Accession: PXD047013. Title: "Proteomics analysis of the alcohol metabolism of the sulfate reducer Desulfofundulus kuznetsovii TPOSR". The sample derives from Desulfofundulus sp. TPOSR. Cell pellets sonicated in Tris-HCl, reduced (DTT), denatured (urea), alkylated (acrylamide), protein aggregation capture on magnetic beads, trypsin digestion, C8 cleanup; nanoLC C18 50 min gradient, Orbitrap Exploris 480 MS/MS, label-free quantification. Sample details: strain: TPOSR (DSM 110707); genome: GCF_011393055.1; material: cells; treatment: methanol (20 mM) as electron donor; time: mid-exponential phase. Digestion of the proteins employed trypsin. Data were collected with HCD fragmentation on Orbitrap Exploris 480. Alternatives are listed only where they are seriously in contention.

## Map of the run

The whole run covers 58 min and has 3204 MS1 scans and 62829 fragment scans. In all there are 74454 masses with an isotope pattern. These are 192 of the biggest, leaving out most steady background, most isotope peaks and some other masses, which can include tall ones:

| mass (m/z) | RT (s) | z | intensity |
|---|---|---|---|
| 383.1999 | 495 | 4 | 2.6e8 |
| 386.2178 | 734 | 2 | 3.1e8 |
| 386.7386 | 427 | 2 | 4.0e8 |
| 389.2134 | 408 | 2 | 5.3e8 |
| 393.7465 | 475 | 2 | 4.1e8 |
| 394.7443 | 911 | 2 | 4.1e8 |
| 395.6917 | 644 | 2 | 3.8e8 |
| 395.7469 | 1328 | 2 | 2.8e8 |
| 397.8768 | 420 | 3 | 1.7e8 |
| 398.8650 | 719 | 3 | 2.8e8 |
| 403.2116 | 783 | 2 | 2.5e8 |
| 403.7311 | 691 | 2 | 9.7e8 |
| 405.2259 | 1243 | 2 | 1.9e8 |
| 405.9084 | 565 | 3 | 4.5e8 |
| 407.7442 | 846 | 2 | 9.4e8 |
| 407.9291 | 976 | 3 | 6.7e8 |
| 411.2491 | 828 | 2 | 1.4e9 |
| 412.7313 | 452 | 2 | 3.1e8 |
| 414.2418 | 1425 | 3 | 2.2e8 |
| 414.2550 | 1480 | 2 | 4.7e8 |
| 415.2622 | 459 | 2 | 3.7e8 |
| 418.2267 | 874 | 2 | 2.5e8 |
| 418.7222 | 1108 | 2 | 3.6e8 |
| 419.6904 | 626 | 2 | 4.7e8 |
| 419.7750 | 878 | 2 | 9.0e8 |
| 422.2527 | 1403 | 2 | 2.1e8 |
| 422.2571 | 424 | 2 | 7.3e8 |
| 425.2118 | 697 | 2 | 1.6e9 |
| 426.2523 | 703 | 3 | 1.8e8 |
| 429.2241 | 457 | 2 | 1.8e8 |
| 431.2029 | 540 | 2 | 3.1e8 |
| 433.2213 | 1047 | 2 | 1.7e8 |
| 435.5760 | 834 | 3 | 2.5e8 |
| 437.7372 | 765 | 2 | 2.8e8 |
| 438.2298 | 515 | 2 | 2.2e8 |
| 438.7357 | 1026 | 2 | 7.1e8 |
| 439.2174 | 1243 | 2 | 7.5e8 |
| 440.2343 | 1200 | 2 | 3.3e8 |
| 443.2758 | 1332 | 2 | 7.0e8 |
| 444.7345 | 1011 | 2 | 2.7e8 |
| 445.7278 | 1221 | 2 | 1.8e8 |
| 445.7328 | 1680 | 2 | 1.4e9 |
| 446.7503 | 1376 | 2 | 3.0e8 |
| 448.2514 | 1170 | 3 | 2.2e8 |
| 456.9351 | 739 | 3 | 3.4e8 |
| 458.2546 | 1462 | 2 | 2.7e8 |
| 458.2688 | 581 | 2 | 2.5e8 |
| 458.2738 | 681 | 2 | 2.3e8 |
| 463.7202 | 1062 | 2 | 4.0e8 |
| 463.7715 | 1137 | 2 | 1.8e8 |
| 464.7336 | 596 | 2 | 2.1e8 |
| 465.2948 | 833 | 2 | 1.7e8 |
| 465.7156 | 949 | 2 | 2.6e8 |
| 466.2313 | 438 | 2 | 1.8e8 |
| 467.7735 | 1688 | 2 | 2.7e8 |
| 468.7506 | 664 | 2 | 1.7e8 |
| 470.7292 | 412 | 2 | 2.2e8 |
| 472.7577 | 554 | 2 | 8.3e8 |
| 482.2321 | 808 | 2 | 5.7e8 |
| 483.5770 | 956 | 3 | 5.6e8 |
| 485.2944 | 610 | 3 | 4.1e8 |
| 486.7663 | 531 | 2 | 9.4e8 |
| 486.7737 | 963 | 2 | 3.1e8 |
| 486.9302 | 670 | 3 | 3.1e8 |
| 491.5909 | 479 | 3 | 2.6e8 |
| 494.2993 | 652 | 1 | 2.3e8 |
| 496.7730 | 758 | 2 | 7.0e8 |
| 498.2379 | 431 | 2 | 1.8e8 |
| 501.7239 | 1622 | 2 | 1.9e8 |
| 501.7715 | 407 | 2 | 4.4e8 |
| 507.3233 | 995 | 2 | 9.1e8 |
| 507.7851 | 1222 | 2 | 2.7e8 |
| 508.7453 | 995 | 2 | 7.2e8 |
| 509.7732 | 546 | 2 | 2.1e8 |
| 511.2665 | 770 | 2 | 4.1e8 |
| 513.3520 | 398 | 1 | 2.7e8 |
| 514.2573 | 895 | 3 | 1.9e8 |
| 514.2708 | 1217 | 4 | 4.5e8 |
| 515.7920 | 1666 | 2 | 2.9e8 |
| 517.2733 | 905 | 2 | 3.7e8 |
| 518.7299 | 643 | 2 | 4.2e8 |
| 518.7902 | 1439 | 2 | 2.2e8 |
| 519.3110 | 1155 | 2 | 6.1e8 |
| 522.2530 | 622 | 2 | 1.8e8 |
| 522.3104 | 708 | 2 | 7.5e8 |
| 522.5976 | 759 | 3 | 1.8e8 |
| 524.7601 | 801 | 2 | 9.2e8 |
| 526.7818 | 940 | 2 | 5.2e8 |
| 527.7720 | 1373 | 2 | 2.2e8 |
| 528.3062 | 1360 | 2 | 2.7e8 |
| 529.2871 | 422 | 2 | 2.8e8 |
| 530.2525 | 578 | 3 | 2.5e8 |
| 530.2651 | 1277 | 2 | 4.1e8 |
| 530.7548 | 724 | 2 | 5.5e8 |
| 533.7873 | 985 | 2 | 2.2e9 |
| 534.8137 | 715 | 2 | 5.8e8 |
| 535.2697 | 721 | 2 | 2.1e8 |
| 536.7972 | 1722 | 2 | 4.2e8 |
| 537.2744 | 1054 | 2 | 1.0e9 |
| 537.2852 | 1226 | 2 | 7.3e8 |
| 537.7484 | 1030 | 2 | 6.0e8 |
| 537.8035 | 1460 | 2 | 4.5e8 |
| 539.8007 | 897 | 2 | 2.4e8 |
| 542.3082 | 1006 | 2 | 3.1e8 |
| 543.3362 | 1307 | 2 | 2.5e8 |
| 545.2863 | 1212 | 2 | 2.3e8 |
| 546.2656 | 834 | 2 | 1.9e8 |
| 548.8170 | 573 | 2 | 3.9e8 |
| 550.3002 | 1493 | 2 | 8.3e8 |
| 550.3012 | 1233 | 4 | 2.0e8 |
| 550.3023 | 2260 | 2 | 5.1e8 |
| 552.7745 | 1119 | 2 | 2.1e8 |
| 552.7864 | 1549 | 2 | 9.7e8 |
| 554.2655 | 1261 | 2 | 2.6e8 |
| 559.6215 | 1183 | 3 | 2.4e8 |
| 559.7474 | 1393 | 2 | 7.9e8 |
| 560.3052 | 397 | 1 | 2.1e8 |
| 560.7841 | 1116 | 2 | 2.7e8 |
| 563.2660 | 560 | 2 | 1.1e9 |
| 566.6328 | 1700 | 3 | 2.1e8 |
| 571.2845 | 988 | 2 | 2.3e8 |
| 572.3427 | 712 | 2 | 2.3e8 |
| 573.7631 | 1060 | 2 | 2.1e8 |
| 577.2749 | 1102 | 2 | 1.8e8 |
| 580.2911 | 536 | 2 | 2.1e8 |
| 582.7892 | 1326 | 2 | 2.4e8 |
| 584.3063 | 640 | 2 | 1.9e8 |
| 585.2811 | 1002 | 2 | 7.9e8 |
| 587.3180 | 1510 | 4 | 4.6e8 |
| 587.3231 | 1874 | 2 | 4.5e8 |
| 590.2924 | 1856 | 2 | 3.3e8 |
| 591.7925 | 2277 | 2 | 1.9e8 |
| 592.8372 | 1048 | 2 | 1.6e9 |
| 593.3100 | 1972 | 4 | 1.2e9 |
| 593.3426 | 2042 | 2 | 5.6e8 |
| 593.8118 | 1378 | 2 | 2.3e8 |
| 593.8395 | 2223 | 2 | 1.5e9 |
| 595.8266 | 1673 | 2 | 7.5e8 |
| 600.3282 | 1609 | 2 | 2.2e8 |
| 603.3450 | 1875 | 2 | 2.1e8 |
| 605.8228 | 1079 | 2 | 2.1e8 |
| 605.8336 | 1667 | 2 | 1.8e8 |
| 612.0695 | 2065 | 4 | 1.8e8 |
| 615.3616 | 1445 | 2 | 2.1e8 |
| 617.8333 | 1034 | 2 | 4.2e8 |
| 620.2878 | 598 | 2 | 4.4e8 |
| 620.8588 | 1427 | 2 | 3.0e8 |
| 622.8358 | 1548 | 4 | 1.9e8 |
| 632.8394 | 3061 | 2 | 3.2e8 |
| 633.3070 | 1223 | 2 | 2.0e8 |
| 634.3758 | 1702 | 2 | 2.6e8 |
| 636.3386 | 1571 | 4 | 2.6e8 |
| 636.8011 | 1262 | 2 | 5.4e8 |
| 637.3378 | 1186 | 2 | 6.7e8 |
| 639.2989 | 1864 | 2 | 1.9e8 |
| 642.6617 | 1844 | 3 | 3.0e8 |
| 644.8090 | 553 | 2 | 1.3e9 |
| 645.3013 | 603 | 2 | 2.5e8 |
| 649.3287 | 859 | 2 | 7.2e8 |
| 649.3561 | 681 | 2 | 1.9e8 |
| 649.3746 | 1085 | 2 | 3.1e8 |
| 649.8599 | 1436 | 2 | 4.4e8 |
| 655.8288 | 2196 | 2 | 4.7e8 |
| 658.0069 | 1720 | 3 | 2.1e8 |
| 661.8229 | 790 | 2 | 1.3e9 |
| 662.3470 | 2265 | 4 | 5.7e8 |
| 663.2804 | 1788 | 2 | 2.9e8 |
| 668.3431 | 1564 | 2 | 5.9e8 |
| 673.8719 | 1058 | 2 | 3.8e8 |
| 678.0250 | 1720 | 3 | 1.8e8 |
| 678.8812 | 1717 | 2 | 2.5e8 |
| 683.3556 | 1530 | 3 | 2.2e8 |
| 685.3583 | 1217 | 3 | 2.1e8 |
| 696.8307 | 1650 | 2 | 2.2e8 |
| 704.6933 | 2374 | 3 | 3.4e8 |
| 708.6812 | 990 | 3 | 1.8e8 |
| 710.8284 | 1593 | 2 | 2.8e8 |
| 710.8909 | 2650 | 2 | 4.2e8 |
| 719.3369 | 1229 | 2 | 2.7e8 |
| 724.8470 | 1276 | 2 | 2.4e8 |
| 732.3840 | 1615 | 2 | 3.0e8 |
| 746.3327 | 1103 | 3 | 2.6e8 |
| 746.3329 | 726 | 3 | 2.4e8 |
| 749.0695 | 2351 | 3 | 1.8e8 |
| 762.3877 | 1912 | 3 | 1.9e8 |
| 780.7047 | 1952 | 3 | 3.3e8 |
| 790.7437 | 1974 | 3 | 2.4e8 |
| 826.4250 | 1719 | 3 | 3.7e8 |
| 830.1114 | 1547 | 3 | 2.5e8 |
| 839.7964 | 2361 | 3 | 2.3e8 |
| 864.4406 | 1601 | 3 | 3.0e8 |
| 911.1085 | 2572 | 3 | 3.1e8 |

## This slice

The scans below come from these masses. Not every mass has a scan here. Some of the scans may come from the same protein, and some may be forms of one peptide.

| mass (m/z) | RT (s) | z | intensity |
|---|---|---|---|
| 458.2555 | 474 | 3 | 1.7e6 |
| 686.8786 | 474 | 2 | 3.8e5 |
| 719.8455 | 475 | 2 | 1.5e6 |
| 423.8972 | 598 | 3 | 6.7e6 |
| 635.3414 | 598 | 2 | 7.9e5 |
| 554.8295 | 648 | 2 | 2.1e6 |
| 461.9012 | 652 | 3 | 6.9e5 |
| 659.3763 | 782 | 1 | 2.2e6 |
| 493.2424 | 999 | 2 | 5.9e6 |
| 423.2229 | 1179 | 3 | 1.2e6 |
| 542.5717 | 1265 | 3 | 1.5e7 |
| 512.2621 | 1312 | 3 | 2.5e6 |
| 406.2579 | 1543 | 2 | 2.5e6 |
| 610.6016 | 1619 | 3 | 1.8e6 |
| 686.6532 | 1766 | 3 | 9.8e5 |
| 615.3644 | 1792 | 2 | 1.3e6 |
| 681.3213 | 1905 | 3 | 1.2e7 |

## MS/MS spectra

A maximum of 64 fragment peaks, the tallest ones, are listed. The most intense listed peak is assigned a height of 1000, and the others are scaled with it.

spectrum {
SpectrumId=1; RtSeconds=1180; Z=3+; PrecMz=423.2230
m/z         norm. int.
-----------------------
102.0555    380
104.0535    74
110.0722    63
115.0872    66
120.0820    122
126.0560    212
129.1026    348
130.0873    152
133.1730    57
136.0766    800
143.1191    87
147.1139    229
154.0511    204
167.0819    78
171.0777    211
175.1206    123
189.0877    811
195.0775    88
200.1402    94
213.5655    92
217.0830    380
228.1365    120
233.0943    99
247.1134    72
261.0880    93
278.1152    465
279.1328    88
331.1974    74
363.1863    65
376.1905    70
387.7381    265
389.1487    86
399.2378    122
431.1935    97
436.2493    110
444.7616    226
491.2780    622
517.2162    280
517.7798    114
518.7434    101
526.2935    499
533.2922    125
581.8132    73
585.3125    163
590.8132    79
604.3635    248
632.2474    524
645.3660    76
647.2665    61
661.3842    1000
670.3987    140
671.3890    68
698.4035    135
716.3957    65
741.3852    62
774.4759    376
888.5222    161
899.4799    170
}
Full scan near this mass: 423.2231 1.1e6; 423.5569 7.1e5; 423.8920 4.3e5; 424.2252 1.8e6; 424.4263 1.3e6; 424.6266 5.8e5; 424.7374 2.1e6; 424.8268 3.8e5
Marked peaks: 147.1139 [y1 +K]; 491.2780 [y4 +GMR]; 604.3635 [y5 +L]; 661.3842 [y6 +G]; 331.1974 [y6^2]; 774.4759 [y7 +L]; 387.7381 [y7^2]; 888.5222 [y8 +N]; 444.7616 [y8^2]; 526.2935 [y9^2 +Y]; 590.8132 [y10^2 +E]; 217.0830 [b2 +SE]; 129.1026 [y1-18]; 130.0873 [y1-17]; 436.2493 [y8-17^2]; 517.7798 [y9-17^2]; 581.8132 [y10-18^2]; 647.2665 [b6-17]; 189.0877 [a2]; 200.1402 [int(NL-28)]; 228.1365 [int(NL)]; 278.1152 [int(YN)]; 102.0555 [E immonium]; 104.0535 [M immonium]; 136.0766 [Y immonium]
Possible peptides:
1. SEYNLGLGMRK, confident, 99%

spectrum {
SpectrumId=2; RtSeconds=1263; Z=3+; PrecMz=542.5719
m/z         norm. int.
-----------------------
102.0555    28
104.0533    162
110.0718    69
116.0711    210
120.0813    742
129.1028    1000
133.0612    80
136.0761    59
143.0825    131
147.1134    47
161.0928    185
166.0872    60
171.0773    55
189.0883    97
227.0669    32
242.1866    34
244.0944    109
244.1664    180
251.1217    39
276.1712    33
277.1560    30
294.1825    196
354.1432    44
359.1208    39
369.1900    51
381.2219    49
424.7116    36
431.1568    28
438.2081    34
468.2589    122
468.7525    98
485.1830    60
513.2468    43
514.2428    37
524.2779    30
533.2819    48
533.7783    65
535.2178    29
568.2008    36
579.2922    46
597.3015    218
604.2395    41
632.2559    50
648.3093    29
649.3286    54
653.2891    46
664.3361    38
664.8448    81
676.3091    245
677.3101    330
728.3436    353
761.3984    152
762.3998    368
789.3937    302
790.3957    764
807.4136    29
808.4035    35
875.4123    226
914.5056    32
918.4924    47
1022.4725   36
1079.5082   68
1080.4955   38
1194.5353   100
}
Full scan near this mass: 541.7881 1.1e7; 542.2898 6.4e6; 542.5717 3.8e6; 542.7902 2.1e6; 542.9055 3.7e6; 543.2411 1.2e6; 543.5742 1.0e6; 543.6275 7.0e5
Marked peaks: 147.1134 [y1 +K]; 244.1664 [y2 +P]; 381.2219 [y3 +H]; 468.2589 [y4 +S]; 597.3015 [y5 +E]; 728.3436 [y6 +M]; 875.4123 [y7 +F]; 438.2081 [y7^2]; 1022.4725 [y8 +F]; 1079.5082 [y9 +G]; 1194.5353 [y10 +D]; 189.0883 [b2 +ST]; 129.1028 [y1-18]; 579.2922 [y5-18]; 653.2891 [y11-17^2]; 171.0773 [b2-18]; 161.0928 [a2]; 354.1432 [int(ESH)]; 359.1208 [int(DQD)]; 485.1830 [int(MESH)]; 102.0555 [E immonium]; 104.0533 [M immonium]; 110.0718 [H immonium]; 120.0813 [F immonium]
Possible peptides:
1. STDQDGFFMESHPK, confident, 99%

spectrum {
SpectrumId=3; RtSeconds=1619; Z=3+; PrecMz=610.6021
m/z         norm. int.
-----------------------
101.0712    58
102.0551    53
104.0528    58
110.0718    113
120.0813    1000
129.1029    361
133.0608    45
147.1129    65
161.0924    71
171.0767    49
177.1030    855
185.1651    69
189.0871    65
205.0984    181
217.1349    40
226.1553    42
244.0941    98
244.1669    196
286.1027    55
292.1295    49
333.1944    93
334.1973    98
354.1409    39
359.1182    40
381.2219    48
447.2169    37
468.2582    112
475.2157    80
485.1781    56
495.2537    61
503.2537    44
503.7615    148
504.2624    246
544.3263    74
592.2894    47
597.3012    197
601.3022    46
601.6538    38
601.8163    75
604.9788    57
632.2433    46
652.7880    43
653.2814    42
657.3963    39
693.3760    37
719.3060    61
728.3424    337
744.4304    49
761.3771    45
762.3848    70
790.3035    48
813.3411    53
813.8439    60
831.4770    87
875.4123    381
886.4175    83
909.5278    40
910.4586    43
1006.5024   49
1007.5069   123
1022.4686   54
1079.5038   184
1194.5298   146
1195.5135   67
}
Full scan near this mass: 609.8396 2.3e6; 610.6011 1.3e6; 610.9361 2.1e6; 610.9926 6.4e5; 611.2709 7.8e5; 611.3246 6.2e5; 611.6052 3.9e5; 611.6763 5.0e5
Against scan 2, this peptide measures about 204.09 Da heavier. Recurring here: scan 2's y3, y4, y5, y6, y7, y8, y9 and y10.
Marked peaks: 147.1129 [y1 +K]; 244.1669 [y2 +P]; 381.2219 [y3 +H]; 468.2582 [y4 +S]; 597.3012 [y5 +E]; 728.3424 [y6 +M]; 875.4123 [y7 +F]; 1022.4686 [y8 +F]; 1079.5038 [y9 +G]; 1194.5298 [y10 +D]; 719.3060 [y12^2 +DQ]; 813.3411 [y14^2 +ST]; 205.0984 [b2 +GF]; 292.1295 [b3 +S]; 129.1029 [y1-18]; 226.1553 [y2-18]; 652.7880 [y11-18^2]; 653.2814 [y11-17^2]; 790.3035 [b8-18]; 177.1030 [a2]; 161.0924 [int(ST-28)]; 171.0767 [int(ST-18)]; 189.0871 [int(ST)]; 244.0941 [int(DQ)]; 354.1409 [int(ESH)]; 359.1182 [int(DQD)]; 101.0712 [Q immonium]; 102.0551 [E immonium]; 104.0528 [M immonium]; 110.0718 [H immonium]; 120.0813 [F immonium]; 813.8439 [y14^2 isotope]
Possible peptides:
1. GFSTDQDGFFMESHPK, confident, 99%

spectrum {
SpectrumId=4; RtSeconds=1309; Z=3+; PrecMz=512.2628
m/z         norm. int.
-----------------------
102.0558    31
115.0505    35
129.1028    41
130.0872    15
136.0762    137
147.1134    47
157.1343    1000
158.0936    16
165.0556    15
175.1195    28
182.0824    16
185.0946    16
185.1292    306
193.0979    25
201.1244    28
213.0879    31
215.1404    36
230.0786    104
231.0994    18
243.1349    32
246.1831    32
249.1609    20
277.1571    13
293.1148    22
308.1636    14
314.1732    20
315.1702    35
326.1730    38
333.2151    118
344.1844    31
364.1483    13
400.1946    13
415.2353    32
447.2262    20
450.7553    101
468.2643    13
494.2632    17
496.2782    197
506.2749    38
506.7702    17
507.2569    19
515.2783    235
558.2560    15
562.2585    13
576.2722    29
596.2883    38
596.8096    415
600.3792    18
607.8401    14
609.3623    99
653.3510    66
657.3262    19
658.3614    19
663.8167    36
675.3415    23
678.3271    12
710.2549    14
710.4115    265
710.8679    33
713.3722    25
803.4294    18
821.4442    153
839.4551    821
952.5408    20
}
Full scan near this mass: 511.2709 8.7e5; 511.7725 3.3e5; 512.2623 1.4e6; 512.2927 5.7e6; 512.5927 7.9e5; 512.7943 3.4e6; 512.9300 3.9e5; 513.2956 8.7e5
Marked peaks: 175.1195 [y1 +R]; 415.2353 [y7^2]; 450.7553 [y8^2 +A]; 515.2783 [y9^2 +E]; 596.8096 [y10^2 +Y]; 653.3510 [y11^2 +L]; 710.8679 [y12^2 +D]; 115.0505 [b2 +GG]; 230.0786 [b3 +D]; 158.0936 [y1-17]; 713.3722 [y6-17]; 506.2749 [y9-18^2]; 102.0558 [E immonium]; 136.0762 [Y immonium]
Possible peptides:
1. GGDLYEAVNEGVRR, confident, 99%

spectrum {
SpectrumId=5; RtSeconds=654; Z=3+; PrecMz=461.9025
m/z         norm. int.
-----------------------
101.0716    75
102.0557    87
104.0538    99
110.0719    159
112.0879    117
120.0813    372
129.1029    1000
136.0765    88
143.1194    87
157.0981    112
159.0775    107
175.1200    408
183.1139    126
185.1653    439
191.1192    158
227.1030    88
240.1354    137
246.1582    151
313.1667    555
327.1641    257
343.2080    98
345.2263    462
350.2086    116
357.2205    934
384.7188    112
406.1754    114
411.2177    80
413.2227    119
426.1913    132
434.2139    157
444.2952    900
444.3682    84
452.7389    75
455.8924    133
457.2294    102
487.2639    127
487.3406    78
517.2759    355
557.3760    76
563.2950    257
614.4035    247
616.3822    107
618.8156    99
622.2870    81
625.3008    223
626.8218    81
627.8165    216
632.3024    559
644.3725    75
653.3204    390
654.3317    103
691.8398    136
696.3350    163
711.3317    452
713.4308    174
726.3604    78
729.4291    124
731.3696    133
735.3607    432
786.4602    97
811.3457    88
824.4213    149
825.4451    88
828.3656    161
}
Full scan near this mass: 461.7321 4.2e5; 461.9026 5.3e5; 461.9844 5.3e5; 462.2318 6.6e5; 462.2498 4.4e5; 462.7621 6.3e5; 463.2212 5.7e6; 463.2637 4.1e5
Marked peaks: 175.1200 [y1 +R]; 246.1582 [y2 +A]; 343.2080 [y3 +P]; 517.2759 [y5 +SS]; 632.3024 [y6 +D]; 731.3696 [y7 +V]; 626.8218 [y11^2]; 653.3204 [b5]; 327.1641 [b5^2]; 434.2139 [b7^2 +VD]; 735.3607 [b6-17]; 455.8924 [p-18^3]; 104.0538 [M immonium]; 110.0719 [H immonium]; 112.0879 [R-17 immonium]
Possible peptides:
1. MDRLHVDSSPAR, confident, 99%

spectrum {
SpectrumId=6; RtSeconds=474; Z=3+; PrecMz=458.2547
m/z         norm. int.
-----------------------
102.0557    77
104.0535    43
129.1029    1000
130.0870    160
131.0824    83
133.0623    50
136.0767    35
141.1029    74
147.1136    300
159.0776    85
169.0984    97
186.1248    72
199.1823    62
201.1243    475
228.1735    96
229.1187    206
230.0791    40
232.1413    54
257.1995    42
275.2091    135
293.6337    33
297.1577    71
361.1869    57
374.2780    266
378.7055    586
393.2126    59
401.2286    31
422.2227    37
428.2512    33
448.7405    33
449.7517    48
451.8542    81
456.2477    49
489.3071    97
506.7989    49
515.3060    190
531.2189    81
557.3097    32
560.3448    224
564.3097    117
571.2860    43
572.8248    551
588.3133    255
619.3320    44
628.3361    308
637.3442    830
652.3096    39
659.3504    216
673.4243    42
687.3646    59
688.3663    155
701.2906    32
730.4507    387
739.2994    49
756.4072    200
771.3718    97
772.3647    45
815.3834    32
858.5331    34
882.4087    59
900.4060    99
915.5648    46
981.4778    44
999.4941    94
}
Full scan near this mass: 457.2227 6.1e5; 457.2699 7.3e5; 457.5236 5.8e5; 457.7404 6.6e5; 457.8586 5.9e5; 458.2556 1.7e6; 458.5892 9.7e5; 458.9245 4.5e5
Marked peaks: 147.1136 [y1 +K]; 275.2091 [y2 +K]; 374.2780 [y3 +V]; 489.3071 [y4 +D]; 560.3448 [y5 +A]; 673.4243 [y6 +I]; 730.4507 [y7 +G]; 858.5331 [y8 +K]; 915.5648 [y9 +G]; 515.3060 [y10^2 +N]; 572.8248 [y11^2 +D]; 637.3442 [y12^2 +E]; 229.1187 [b2 +VE]; 999.4941 [b10]; 129.1029 [y1-18]; 130.0870 [y1-17]; 257.1995 [y2-18]; 506.7989 [y10-17^2]; 564.3097 [y11-17^2]; 628.3361 [y12-18^2]; 981.4778 [b10-18]; 201.1243 [a2]; 186.1248 [int(GK)]; 228.1735 [int(VK)]; 230.0791 [int(DN)]; 102.0557 [E immonium]
Possible peptides:
1. VEDNGKGIADVKK, confident, 99%

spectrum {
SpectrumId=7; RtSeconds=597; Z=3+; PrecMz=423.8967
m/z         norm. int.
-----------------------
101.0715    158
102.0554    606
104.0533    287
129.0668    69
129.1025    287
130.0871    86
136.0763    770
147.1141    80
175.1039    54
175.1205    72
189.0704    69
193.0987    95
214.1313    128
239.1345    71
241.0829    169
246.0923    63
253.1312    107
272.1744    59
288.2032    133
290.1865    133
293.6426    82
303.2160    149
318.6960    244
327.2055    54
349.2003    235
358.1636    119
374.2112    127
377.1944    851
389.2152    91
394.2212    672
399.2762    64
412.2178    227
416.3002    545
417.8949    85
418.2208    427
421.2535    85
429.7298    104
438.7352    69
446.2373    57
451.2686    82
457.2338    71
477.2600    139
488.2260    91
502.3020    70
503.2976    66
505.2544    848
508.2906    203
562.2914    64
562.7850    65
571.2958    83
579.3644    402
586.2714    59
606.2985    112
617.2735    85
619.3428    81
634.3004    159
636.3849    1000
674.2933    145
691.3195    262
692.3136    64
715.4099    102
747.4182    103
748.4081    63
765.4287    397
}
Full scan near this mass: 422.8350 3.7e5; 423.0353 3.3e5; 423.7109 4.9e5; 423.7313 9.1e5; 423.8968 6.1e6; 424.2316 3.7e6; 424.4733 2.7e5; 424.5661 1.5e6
Marked peaks: 147.1141 [y1 +K]; 303.2160 [y2 +R]; 416.3002 [y3 +L]; 579.3644 [y4 +Y]; 290.1865 [y4^2]; 636.3849 [y5 +G]; 318.6960 [y5^2]; 765.4287 [y6 +E]; 214.1313 [b2 +RG]; 377.1944 [b3 +Y]; 505.2544 [b4 +Q]; 253.1312 [b4^2]; 634.3004 [b5 +E]; 691.3195 [b6 +G]; 562.2914 [b9^2 +YLR]; 129.1025 [y1-18]; 130.0871 [y1-17]; 399.2762 [y3-17]; 747.4182 [y6-18]; 748.4081 [y6-17]; 374.2112 [y6-18^2]; 438.7352 [y7-17^2]; 488.2260 [b4-17]; 617.2735 [b5-17]; 674.2933 [b6-17]; 349.2003 [a3]; 477.2600 [a4]; 606.2985 [a5]; 417.8949 [p-18^3]; 418.2208 [p-17^3]; 101.0715 [Q immonium]; 102.0554 [E immonium]; 136.0763 [Y immonium]
Possible peptides:
1. RGYQEGYLRK, confident, 99%

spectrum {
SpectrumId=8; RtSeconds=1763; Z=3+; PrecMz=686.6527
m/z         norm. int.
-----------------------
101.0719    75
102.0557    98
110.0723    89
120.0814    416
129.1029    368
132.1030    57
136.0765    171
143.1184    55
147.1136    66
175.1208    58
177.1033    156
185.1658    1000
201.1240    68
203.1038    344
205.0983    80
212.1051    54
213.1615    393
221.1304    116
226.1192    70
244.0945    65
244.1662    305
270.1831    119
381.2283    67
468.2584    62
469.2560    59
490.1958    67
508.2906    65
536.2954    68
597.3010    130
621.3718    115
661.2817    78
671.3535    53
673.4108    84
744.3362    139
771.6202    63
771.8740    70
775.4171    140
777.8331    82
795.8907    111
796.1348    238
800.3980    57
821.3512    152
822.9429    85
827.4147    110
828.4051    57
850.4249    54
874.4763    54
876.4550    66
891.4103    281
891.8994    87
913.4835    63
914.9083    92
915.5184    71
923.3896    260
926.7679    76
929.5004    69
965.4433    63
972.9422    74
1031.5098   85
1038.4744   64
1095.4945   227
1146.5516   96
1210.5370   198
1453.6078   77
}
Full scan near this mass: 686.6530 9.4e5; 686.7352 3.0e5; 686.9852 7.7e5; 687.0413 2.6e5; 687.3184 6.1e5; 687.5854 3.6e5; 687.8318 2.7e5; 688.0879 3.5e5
Against scan 3, the neutral mass is about 228.15 Da heavier. Recurring here: scan 3's y1, y2, y3, y4 and y5.
Marked peaks: 147.1136 [y1 +K]; 244.1662 [y2 +P]; 381.2283 [y3 +H]; 468.2584 [y4 +S]; 597.3010 [y5 +E]; 744.3362 [y6 +M[+15.9949]]; 891.4103 [y7 +F]; 1038.4744 [y8 +F]; 1095.4945 [y9 +G]; 1210.5370 [y10 +D]; 1453.6078 [y12 +DQ]; 777.8331 [y13^2 +T]; 821.3512 [y14^2 +S]; 923.3896 [y16^2 +GF]; 972.9422 [y17^2 +V]; 213.1615 [b2 +IV]; 270.1831 [b3 +G]; 129.1029 [y1-18]; 226.1192 [y4-17^2]; 661.2817 [y11-17^2]; 185.1658 [a2]; 177.1033 [int(GF-28)]; 205.0983 [int(GF)]; 244.0945 [int(DQ)]; 101.0719 [Q immonium]; 102.0557 [E immonium]; 110.0723 [H immonium]; 120.0814 [F immonium]
Possible peptides:
1. IVGFSTDQDGFFM[+15.9949]ESHPK, confident, 99%

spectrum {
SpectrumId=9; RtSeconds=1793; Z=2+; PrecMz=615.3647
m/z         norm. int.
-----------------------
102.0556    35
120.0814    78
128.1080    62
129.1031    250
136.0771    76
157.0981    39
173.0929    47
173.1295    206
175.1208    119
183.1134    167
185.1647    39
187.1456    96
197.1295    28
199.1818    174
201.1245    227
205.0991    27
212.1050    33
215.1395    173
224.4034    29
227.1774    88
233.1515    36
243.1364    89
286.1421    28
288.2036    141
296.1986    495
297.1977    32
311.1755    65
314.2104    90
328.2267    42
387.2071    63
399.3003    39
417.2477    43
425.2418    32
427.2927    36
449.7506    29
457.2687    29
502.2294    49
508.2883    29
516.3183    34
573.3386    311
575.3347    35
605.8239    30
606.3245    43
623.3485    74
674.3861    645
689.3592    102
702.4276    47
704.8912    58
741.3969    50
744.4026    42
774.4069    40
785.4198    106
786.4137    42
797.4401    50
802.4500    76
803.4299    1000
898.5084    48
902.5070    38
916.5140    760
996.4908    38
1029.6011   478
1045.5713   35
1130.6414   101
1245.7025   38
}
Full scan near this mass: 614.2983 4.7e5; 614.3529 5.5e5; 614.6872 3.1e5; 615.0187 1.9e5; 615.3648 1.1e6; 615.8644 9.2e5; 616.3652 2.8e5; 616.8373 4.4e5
Marked peaks: 175.1208 [y1 +R]; 288.2036 [y2 +I]; 417.2477 [y3 +E]; 516.3183 [y4 +V]; 573.3386 [y5 +G]; 674.3861 [y6 +T]; 803.4299 [y7 +E]; 916.5140 [y8 +L]; 1029.6011 [y9 +L]; 1130.6414 [y10 +T]; 201.1245 [b2 +VT]; 314.2104 [b3 +L]; 427.2927 [b4 +L]; 785.4198 [y7-18]; 898.5084 [y8-18]; 449.7506 [y8-18^2]; 183.1134 [b2-18]; 296.1986 [b3-18]; 173.1295 [a2]; 399.3003 [a4]; 129.1031 [int(GV-28)]; 157.0981 [int(GV)]; 187.1456 [int(TL-28)]; 197.1295 [int(TL-18)]; 199.1818 [int(LL-28)]; 215.1395 [int(TL)]; 227.1774 [int(LL)]; 243.1364 [int(LE)]; 286.1421 [int(GVE)]; 328.2267 [int(TLL)]; 457.2687 [int(TLLE)]; 102.0556 [E immonium]
Possible peptides:
1. VTLLETGVEIR, confident, 99%

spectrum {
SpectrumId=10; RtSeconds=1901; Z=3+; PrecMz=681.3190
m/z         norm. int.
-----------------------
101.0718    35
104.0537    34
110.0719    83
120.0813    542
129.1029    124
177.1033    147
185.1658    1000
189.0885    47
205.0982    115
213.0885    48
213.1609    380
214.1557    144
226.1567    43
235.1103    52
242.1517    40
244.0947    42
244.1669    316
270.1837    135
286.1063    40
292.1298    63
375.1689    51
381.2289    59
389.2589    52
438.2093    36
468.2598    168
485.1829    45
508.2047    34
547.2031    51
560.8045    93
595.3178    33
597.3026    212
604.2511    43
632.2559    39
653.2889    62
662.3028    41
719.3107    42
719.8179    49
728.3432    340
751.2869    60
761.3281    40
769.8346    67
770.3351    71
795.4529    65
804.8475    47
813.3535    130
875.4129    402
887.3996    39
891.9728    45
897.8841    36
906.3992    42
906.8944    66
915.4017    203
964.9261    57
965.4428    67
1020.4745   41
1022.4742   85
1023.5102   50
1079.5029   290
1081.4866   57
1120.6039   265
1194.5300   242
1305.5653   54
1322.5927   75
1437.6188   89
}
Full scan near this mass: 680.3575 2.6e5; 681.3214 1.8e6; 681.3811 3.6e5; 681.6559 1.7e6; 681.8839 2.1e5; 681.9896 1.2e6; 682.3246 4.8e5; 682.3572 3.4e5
Relative to scan 8, the neutral mass is about 16.00 Da lighter. Recurring here: that scan's b2, b3, y2, y3, y4 and y5. Moved by the same mass: that scan's y6 to 728.3432, y7 to 875.4129, y8 to 1022.4742, y9 to 1079.5029, y10 to 1194.5300.
Marked peaks: 244.1669 [y2 +PK]; 381.2289 [y3 +H]; 468.2598 [y4 +S]; 597.3026 [y5 +E]; 728.3432 [y6 +M]; 875.4129 [y7 +F]; 438.2093 [y7^2]; 1022.4742 [y8 +F]; 1079.5029 [y9 +G]; 1194.5300 [y10 +D]; 1322.5927 [y11 +Q]; 1437.6188 [y12 +D]; 719.3107 [y12^2]; 769.8346 [y13^2 +T]; 813.3535 [y14^2 +S]; 915.4017 [y16^2 +GF]; 964.9261 [y17^2 +V]; 213.1609 [b2 +IV]; 270.1837 [b3 +G]; 1020.4745 [b10]; 129.1029 [y1-18]; 226.1567 [y2-18]; 1305.5653 [y11-17]; 653.2889 [y11-17^2]; 761.3281 [y13-17^2]; 804.8475 [y14-17^2]; 906.3992 [y16-18^2]; 906.8944 [y16-17^2]; 185.1658 [a2]; 177.1033 [int(GF-28)]; 189.0885 [int(ST)]; 205.0982 [int(GF)]; 235.1103 [int(FS)]; 244.0947 [int(DQ)]; 292.1298 [int(GFS)]; 485.1829 [int(MESH)]; 101.0718 [Q immonium]; 104.0537 [M immonium]; 110.0719 [H immonium]; 120.0813 [F immonium]; 719.8179 [y12^2 isotope]; 770.3351 [y13^2 isotope]
Possible peptides:
1. IVGFSTDQDGFFMESHPK, confident, 99%

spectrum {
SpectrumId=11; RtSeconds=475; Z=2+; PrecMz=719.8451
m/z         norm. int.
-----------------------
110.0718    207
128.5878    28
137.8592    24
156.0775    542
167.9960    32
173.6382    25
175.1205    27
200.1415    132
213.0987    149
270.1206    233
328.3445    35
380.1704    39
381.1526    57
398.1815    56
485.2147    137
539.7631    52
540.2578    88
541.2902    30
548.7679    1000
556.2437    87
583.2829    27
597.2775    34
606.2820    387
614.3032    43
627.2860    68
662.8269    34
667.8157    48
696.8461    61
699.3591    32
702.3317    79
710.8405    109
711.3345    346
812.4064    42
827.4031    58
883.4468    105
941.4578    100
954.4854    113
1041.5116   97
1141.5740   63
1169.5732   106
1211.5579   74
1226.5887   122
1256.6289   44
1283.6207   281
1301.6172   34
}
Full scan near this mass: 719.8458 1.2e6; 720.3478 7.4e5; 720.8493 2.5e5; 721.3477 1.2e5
Marked peaks: 156.0775 [y1 +H]; 213.0987 [y2 +G]; 270.1206 [y3 +G]; 398.1815 [y4 +Q]; 485.2147 [y5 +S]; 556.2437 [y6 +A]; 627.2860 [y7 +A]; 548.7679 [y12^2]; 1211.5579 [y13 +N[+0.9840]]; 606.2820 [y13^2]; 662.8269 [y14^2 +I]; 812.4064 [b8]; 883.4468 [b9 +A]; 954.4854 [b10 +A]; 1041.5116 [b11 +S]; 1169.5732 [b12 +Q]; 1226.5887 [b13 +G]; 1283.6207 [b14 +G]; 380.1704 [y4-18]; 381.1526 [y4-17]; 539.7631 [y12-18^2]; 540.2578 [y12-17^2]; 597.2775 [y13-18^2]; 200.1415 [a2]; 1141.5740 [a12]; 710.8405 [p-18^2]; 711.3345 [p-17^2]; 110.0718 [H immonium]
Possible peptides:
1. NIN[+0.9840]NRGAAAASQGGH, probable, 90%
2. NINN[+0.9840]RGAAAASQGGH, unlikely, 10%

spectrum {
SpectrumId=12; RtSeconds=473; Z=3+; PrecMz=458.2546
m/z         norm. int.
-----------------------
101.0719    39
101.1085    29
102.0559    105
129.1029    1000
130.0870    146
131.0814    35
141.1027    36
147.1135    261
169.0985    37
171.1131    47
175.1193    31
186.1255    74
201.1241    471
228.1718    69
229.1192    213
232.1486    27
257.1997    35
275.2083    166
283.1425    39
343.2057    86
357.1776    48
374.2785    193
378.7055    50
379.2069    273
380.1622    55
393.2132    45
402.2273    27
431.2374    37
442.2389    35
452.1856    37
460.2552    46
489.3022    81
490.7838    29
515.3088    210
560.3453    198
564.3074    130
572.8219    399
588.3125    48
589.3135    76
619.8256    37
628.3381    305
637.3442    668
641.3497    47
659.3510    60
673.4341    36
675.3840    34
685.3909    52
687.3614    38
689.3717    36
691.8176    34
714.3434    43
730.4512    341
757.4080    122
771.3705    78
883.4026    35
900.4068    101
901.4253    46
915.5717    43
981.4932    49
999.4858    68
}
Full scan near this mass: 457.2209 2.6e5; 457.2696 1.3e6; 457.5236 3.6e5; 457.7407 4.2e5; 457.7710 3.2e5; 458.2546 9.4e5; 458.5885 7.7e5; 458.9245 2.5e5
Same precursor as scan 6 and at about the same time. The peaks in common include that scan's y4, y5, y6, y7, y9, y10^2, y11^2 and y12^2.
Marked peaks: 147.1135 [y1 +K]; 275.2083 [y2 +K]; 374.2785 [y3 +V]; 489.3022 [y4 +D]; 560.3453 [y5 +A]; 673.4341 [y6 +I]; 730.4512 [y7 +G]; 915.5717 [y9 +GK]; 515.3088 [y10^2 +N]; 572.8219 [y11^2 +D]; 637.3442 [y12^2 +E]; 229.1192 [b2 +VE]; 999.4858 [b10]; 129.1029 [y1-18]; 130.0870 [y1-17]; 257.1997 [y2-18]; 564.3074 [y11-17^2]; 628.3381 [y12-18^2]; 201.1241 [a2]; 171.1131 [int(GI)]; 186.1255 [int(GK)]; 228.1718 [int(VK)]; 357.1776 [int(GIAD)]; 101.1085 [K immonium]; 102.0559 [E immonium]
Possible peptides:
1. VEDNGKGIADVKK, confident, 99%

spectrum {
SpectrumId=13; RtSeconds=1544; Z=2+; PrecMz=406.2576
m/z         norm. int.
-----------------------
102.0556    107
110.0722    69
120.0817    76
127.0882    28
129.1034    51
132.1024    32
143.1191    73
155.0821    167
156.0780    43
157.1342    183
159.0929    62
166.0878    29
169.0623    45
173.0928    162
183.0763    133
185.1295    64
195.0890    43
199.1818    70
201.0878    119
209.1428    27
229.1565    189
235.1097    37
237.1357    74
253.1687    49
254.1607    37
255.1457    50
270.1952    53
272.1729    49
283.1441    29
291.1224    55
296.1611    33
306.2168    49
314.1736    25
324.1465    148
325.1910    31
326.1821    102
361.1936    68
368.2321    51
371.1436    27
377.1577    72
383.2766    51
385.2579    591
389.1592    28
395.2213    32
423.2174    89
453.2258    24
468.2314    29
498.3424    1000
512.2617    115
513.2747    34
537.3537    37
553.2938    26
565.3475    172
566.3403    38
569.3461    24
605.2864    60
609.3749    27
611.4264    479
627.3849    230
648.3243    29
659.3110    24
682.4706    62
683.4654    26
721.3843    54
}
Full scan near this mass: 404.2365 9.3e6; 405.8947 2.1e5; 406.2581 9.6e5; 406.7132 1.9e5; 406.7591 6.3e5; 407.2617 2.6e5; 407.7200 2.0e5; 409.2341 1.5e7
Marked peaks: 132.1024 [y1 +L]; 229.1565 [y2 +P]; 385.2579 [y3 +R]; 498.3424 [y4 +L]; 611.4264 [y5 +L]; 306.2168 [y5^2]; 682.4706 [y6 +A]; 201.0878 [b2 +EA]; 314.1736 [b3 +L]; 368.2321 [y3-17]; 183.0763 [b2-18]; 296.1611 [b3-18]; 565.3475 [b5-18]; 102.0556 [a1]; 173.0928 [a2]; 157.1342 [int(AL-28)]; 185.1295 [int(AL)]; 254.1607 [int(RP)]; 270.1952 [int(LR)]; 383.2766 [int(LLR)]
Possible peptides:
1. EALLRPL, confident, 99%

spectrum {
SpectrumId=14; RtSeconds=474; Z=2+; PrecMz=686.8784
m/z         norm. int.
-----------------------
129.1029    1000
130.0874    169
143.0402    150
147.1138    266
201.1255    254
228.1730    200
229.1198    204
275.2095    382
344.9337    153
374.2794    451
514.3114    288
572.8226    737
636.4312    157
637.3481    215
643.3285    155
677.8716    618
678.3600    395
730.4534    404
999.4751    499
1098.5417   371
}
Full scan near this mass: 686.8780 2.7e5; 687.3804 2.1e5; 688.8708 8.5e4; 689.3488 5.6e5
Same neutral mass as scan 6, in a different charge state and at about the same time. The peaks in common include that scan's b2, b10, y1, y2, y3, y7, y11^2 and y12^2.
Marked peaks: 147.1138 [y1 +K]; 275.2095 [y2 +K]; 374.2794 [y3 +V]; 730.4534 [y7]; 572.8226 [y11^2]; 637.3481 [y12^2 +E]; 229.1198 [b2 +VE]; 999.4751 [b10]; 1098.5417 [b11 +V]; 129.1029 [y1-18]; 130.0874 [y1-17]; 201.1255 [a2]; 677.8716 [p-18^2]; 678.3600 [p-17^2]; 228.1730 [int(VK)]
Possible peptides:
1. VEDNGKGIADVKK, confident, 99%

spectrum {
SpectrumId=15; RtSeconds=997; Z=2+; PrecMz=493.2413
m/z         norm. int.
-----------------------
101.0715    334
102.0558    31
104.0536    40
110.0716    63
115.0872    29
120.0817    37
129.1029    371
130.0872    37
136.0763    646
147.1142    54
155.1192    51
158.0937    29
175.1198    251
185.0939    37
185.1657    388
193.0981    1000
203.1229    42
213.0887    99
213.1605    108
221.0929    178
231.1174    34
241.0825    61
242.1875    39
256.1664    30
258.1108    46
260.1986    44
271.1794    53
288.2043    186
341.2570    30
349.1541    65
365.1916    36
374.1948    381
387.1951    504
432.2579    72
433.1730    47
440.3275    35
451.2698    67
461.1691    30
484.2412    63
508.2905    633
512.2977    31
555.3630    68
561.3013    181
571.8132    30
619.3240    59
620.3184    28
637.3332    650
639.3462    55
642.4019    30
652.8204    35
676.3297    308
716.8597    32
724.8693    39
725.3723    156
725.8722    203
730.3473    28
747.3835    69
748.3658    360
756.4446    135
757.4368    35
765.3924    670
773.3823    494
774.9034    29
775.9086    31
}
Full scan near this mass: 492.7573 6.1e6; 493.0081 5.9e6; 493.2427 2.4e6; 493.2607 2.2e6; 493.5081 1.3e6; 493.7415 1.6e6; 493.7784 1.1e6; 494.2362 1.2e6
Marked peaks: 175.1198 [y1 +R]; 288.2043 [y2 +L]; 451.2698 [y3 +Y]; 508.2905 [y4 +G]; 637.3332 [y5 +E]; 765.3924 [y6 +Q]; 221.0929 [b2 +GY]; 349.1541 [b3 +Q]; 158.0937 [y1-17]; 271.1794 [y2-17]; 619.3240 [y5-18]; 747.3835 [y6-18]; 748.3658 [y6-17]; 374.1948 [y6-18^2]; 461.1691 [b4-17]; 193.0981 [a2]; 484.2412 [p-18^2]; 258.1108 [int(QE)]; 101.0715 [Q immonium]; 102.0558 [E immonium]; 136.0763 [Y immonium]
Possible peptides:
1. GYQEGYLR, confident, 99%

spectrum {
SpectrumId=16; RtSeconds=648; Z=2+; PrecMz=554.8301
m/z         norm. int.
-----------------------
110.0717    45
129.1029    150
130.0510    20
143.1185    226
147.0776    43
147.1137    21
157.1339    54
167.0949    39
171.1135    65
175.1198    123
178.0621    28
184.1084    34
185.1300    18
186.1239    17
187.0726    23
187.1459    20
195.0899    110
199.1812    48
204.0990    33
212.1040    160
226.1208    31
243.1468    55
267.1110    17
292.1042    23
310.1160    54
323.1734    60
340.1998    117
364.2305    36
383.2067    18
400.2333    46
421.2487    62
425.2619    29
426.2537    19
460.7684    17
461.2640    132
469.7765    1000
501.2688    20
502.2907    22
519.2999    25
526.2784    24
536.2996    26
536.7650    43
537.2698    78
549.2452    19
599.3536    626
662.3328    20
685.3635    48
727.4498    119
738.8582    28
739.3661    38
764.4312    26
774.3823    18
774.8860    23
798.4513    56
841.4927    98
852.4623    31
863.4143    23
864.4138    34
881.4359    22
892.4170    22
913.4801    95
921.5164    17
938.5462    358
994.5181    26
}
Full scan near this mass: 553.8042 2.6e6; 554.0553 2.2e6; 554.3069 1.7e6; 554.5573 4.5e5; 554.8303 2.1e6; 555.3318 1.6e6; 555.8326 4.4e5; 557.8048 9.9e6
Marked peaks: 175.1198 [y1 +R]; 599.3536 [y5]; 727.4498 [y6 +K]; 364.2305 [y6^2]; 841.4927 [y7 +N]; 421.2487 [y7^2]; 938.5462 [y8 +P]; 469.7765 [y8^2]; 171.1135 [b2 +AV]; 921.5164 [y8-17]; 460.7684 [y8-18^2]; 461.2640 [y8-17^2]; 143.1185 [a2]; 184.1084 [int(PN-28)]; 212.1040 [int(PN)]; 243.1468 [int(NK)]; 340.1998 [int(PNK)]
Possible peptides:
1. AVPNKPVIDR, confident, 99%

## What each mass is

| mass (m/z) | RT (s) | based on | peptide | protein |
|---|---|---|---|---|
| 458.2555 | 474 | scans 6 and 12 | VEDNGKGIADVKK | spoIIAB |
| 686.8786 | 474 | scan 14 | VEDNGKGIADVKK | spoIIAB |
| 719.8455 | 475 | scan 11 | NIN[+0.9840]NRGAAAASQGGH (site uncertain) | spoIIAB |
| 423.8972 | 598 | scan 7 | RGYQEGYLRK | Fumarate hydratase subunit alpha (A0A1M6BKT2) |
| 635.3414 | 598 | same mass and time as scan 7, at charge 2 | RGYQEGYLRK | Fumarate hydratase subunit alpha (A0A1M6BKT2) |
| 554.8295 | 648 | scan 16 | AVPNKPVIDR | Heterodisulfide reductase subunit A (A0A1M6DHM5) |
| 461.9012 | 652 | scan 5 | MDRLHVDSSPAR | spoIIAB |
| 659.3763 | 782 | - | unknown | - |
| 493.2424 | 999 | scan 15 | GYQEGYLR | Fumarate hydratase subunit alpha (A0A1M6BKT2) |
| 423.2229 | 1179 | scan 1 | SEYNLGLGMRK | Heterodisulfide reductase subunit A (A0A1M6DHM5) |
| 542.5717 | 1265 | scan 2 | STDQDGFFMESHPK | Heterodisulfide reductase subunit A (A0A1M6DHM5) |
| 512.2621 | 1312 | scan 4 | GGDLYEAVNEGVRR | Fumarate hydratase subunit alpha (A0A1M6BKT2) |
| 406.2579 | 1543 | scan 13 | EALLRPL | Fumarate hydratase subunit alpha (A0A1M6BKT2) |
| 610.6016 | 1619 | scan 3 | GFSTDQDGFFMESHPK | Heterodisulfide reductase subunit A (A0A1M6DHM5) |
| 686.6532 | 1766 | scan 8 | IVGFSTDQDGFFM[+15.9949]ESHPK | Heterodisulfide reductase subunit A (A0A1M6DHM5) |
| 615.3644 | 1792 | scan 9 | VTLLETGVEIR | spoIIAB |
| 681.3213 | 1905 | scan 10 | IVGFSTDQDGFFMESHPK | Heterodisulfide reductase subunit A (A0A1M6DHM5) |

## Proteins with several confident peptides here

- Scans 1, 2, 3, 8, 10 and 16: 5 peptides of Heterodisulfide reductase subunit A (SAMN02745219_00919, A0A1M6DHM5, Desulfofundulus thermosubterraneus). These scans cover residues 60-70, 79-88 and 308-325 of its 460 residues.
- Scans 4, 7, 13 and 15: 4 peptides of Fumarate hydratase subunit alpha (SAMN02745219_00424, A0A1M6BKT2, Desulfofundulus thermosubterraneus). These scans cover residues 86-108 and 205-211 of its 280 residues.
- Scans 5, 6, 9, 11, 12 and 14: 4 peptides of Anti-sigma F factor (spoIIAB, A0A1M6HDA5, Desulfofundulus thermosubterraneus). These scans cover residues 70-93, 117-128 and 137-151 of its 151 residues.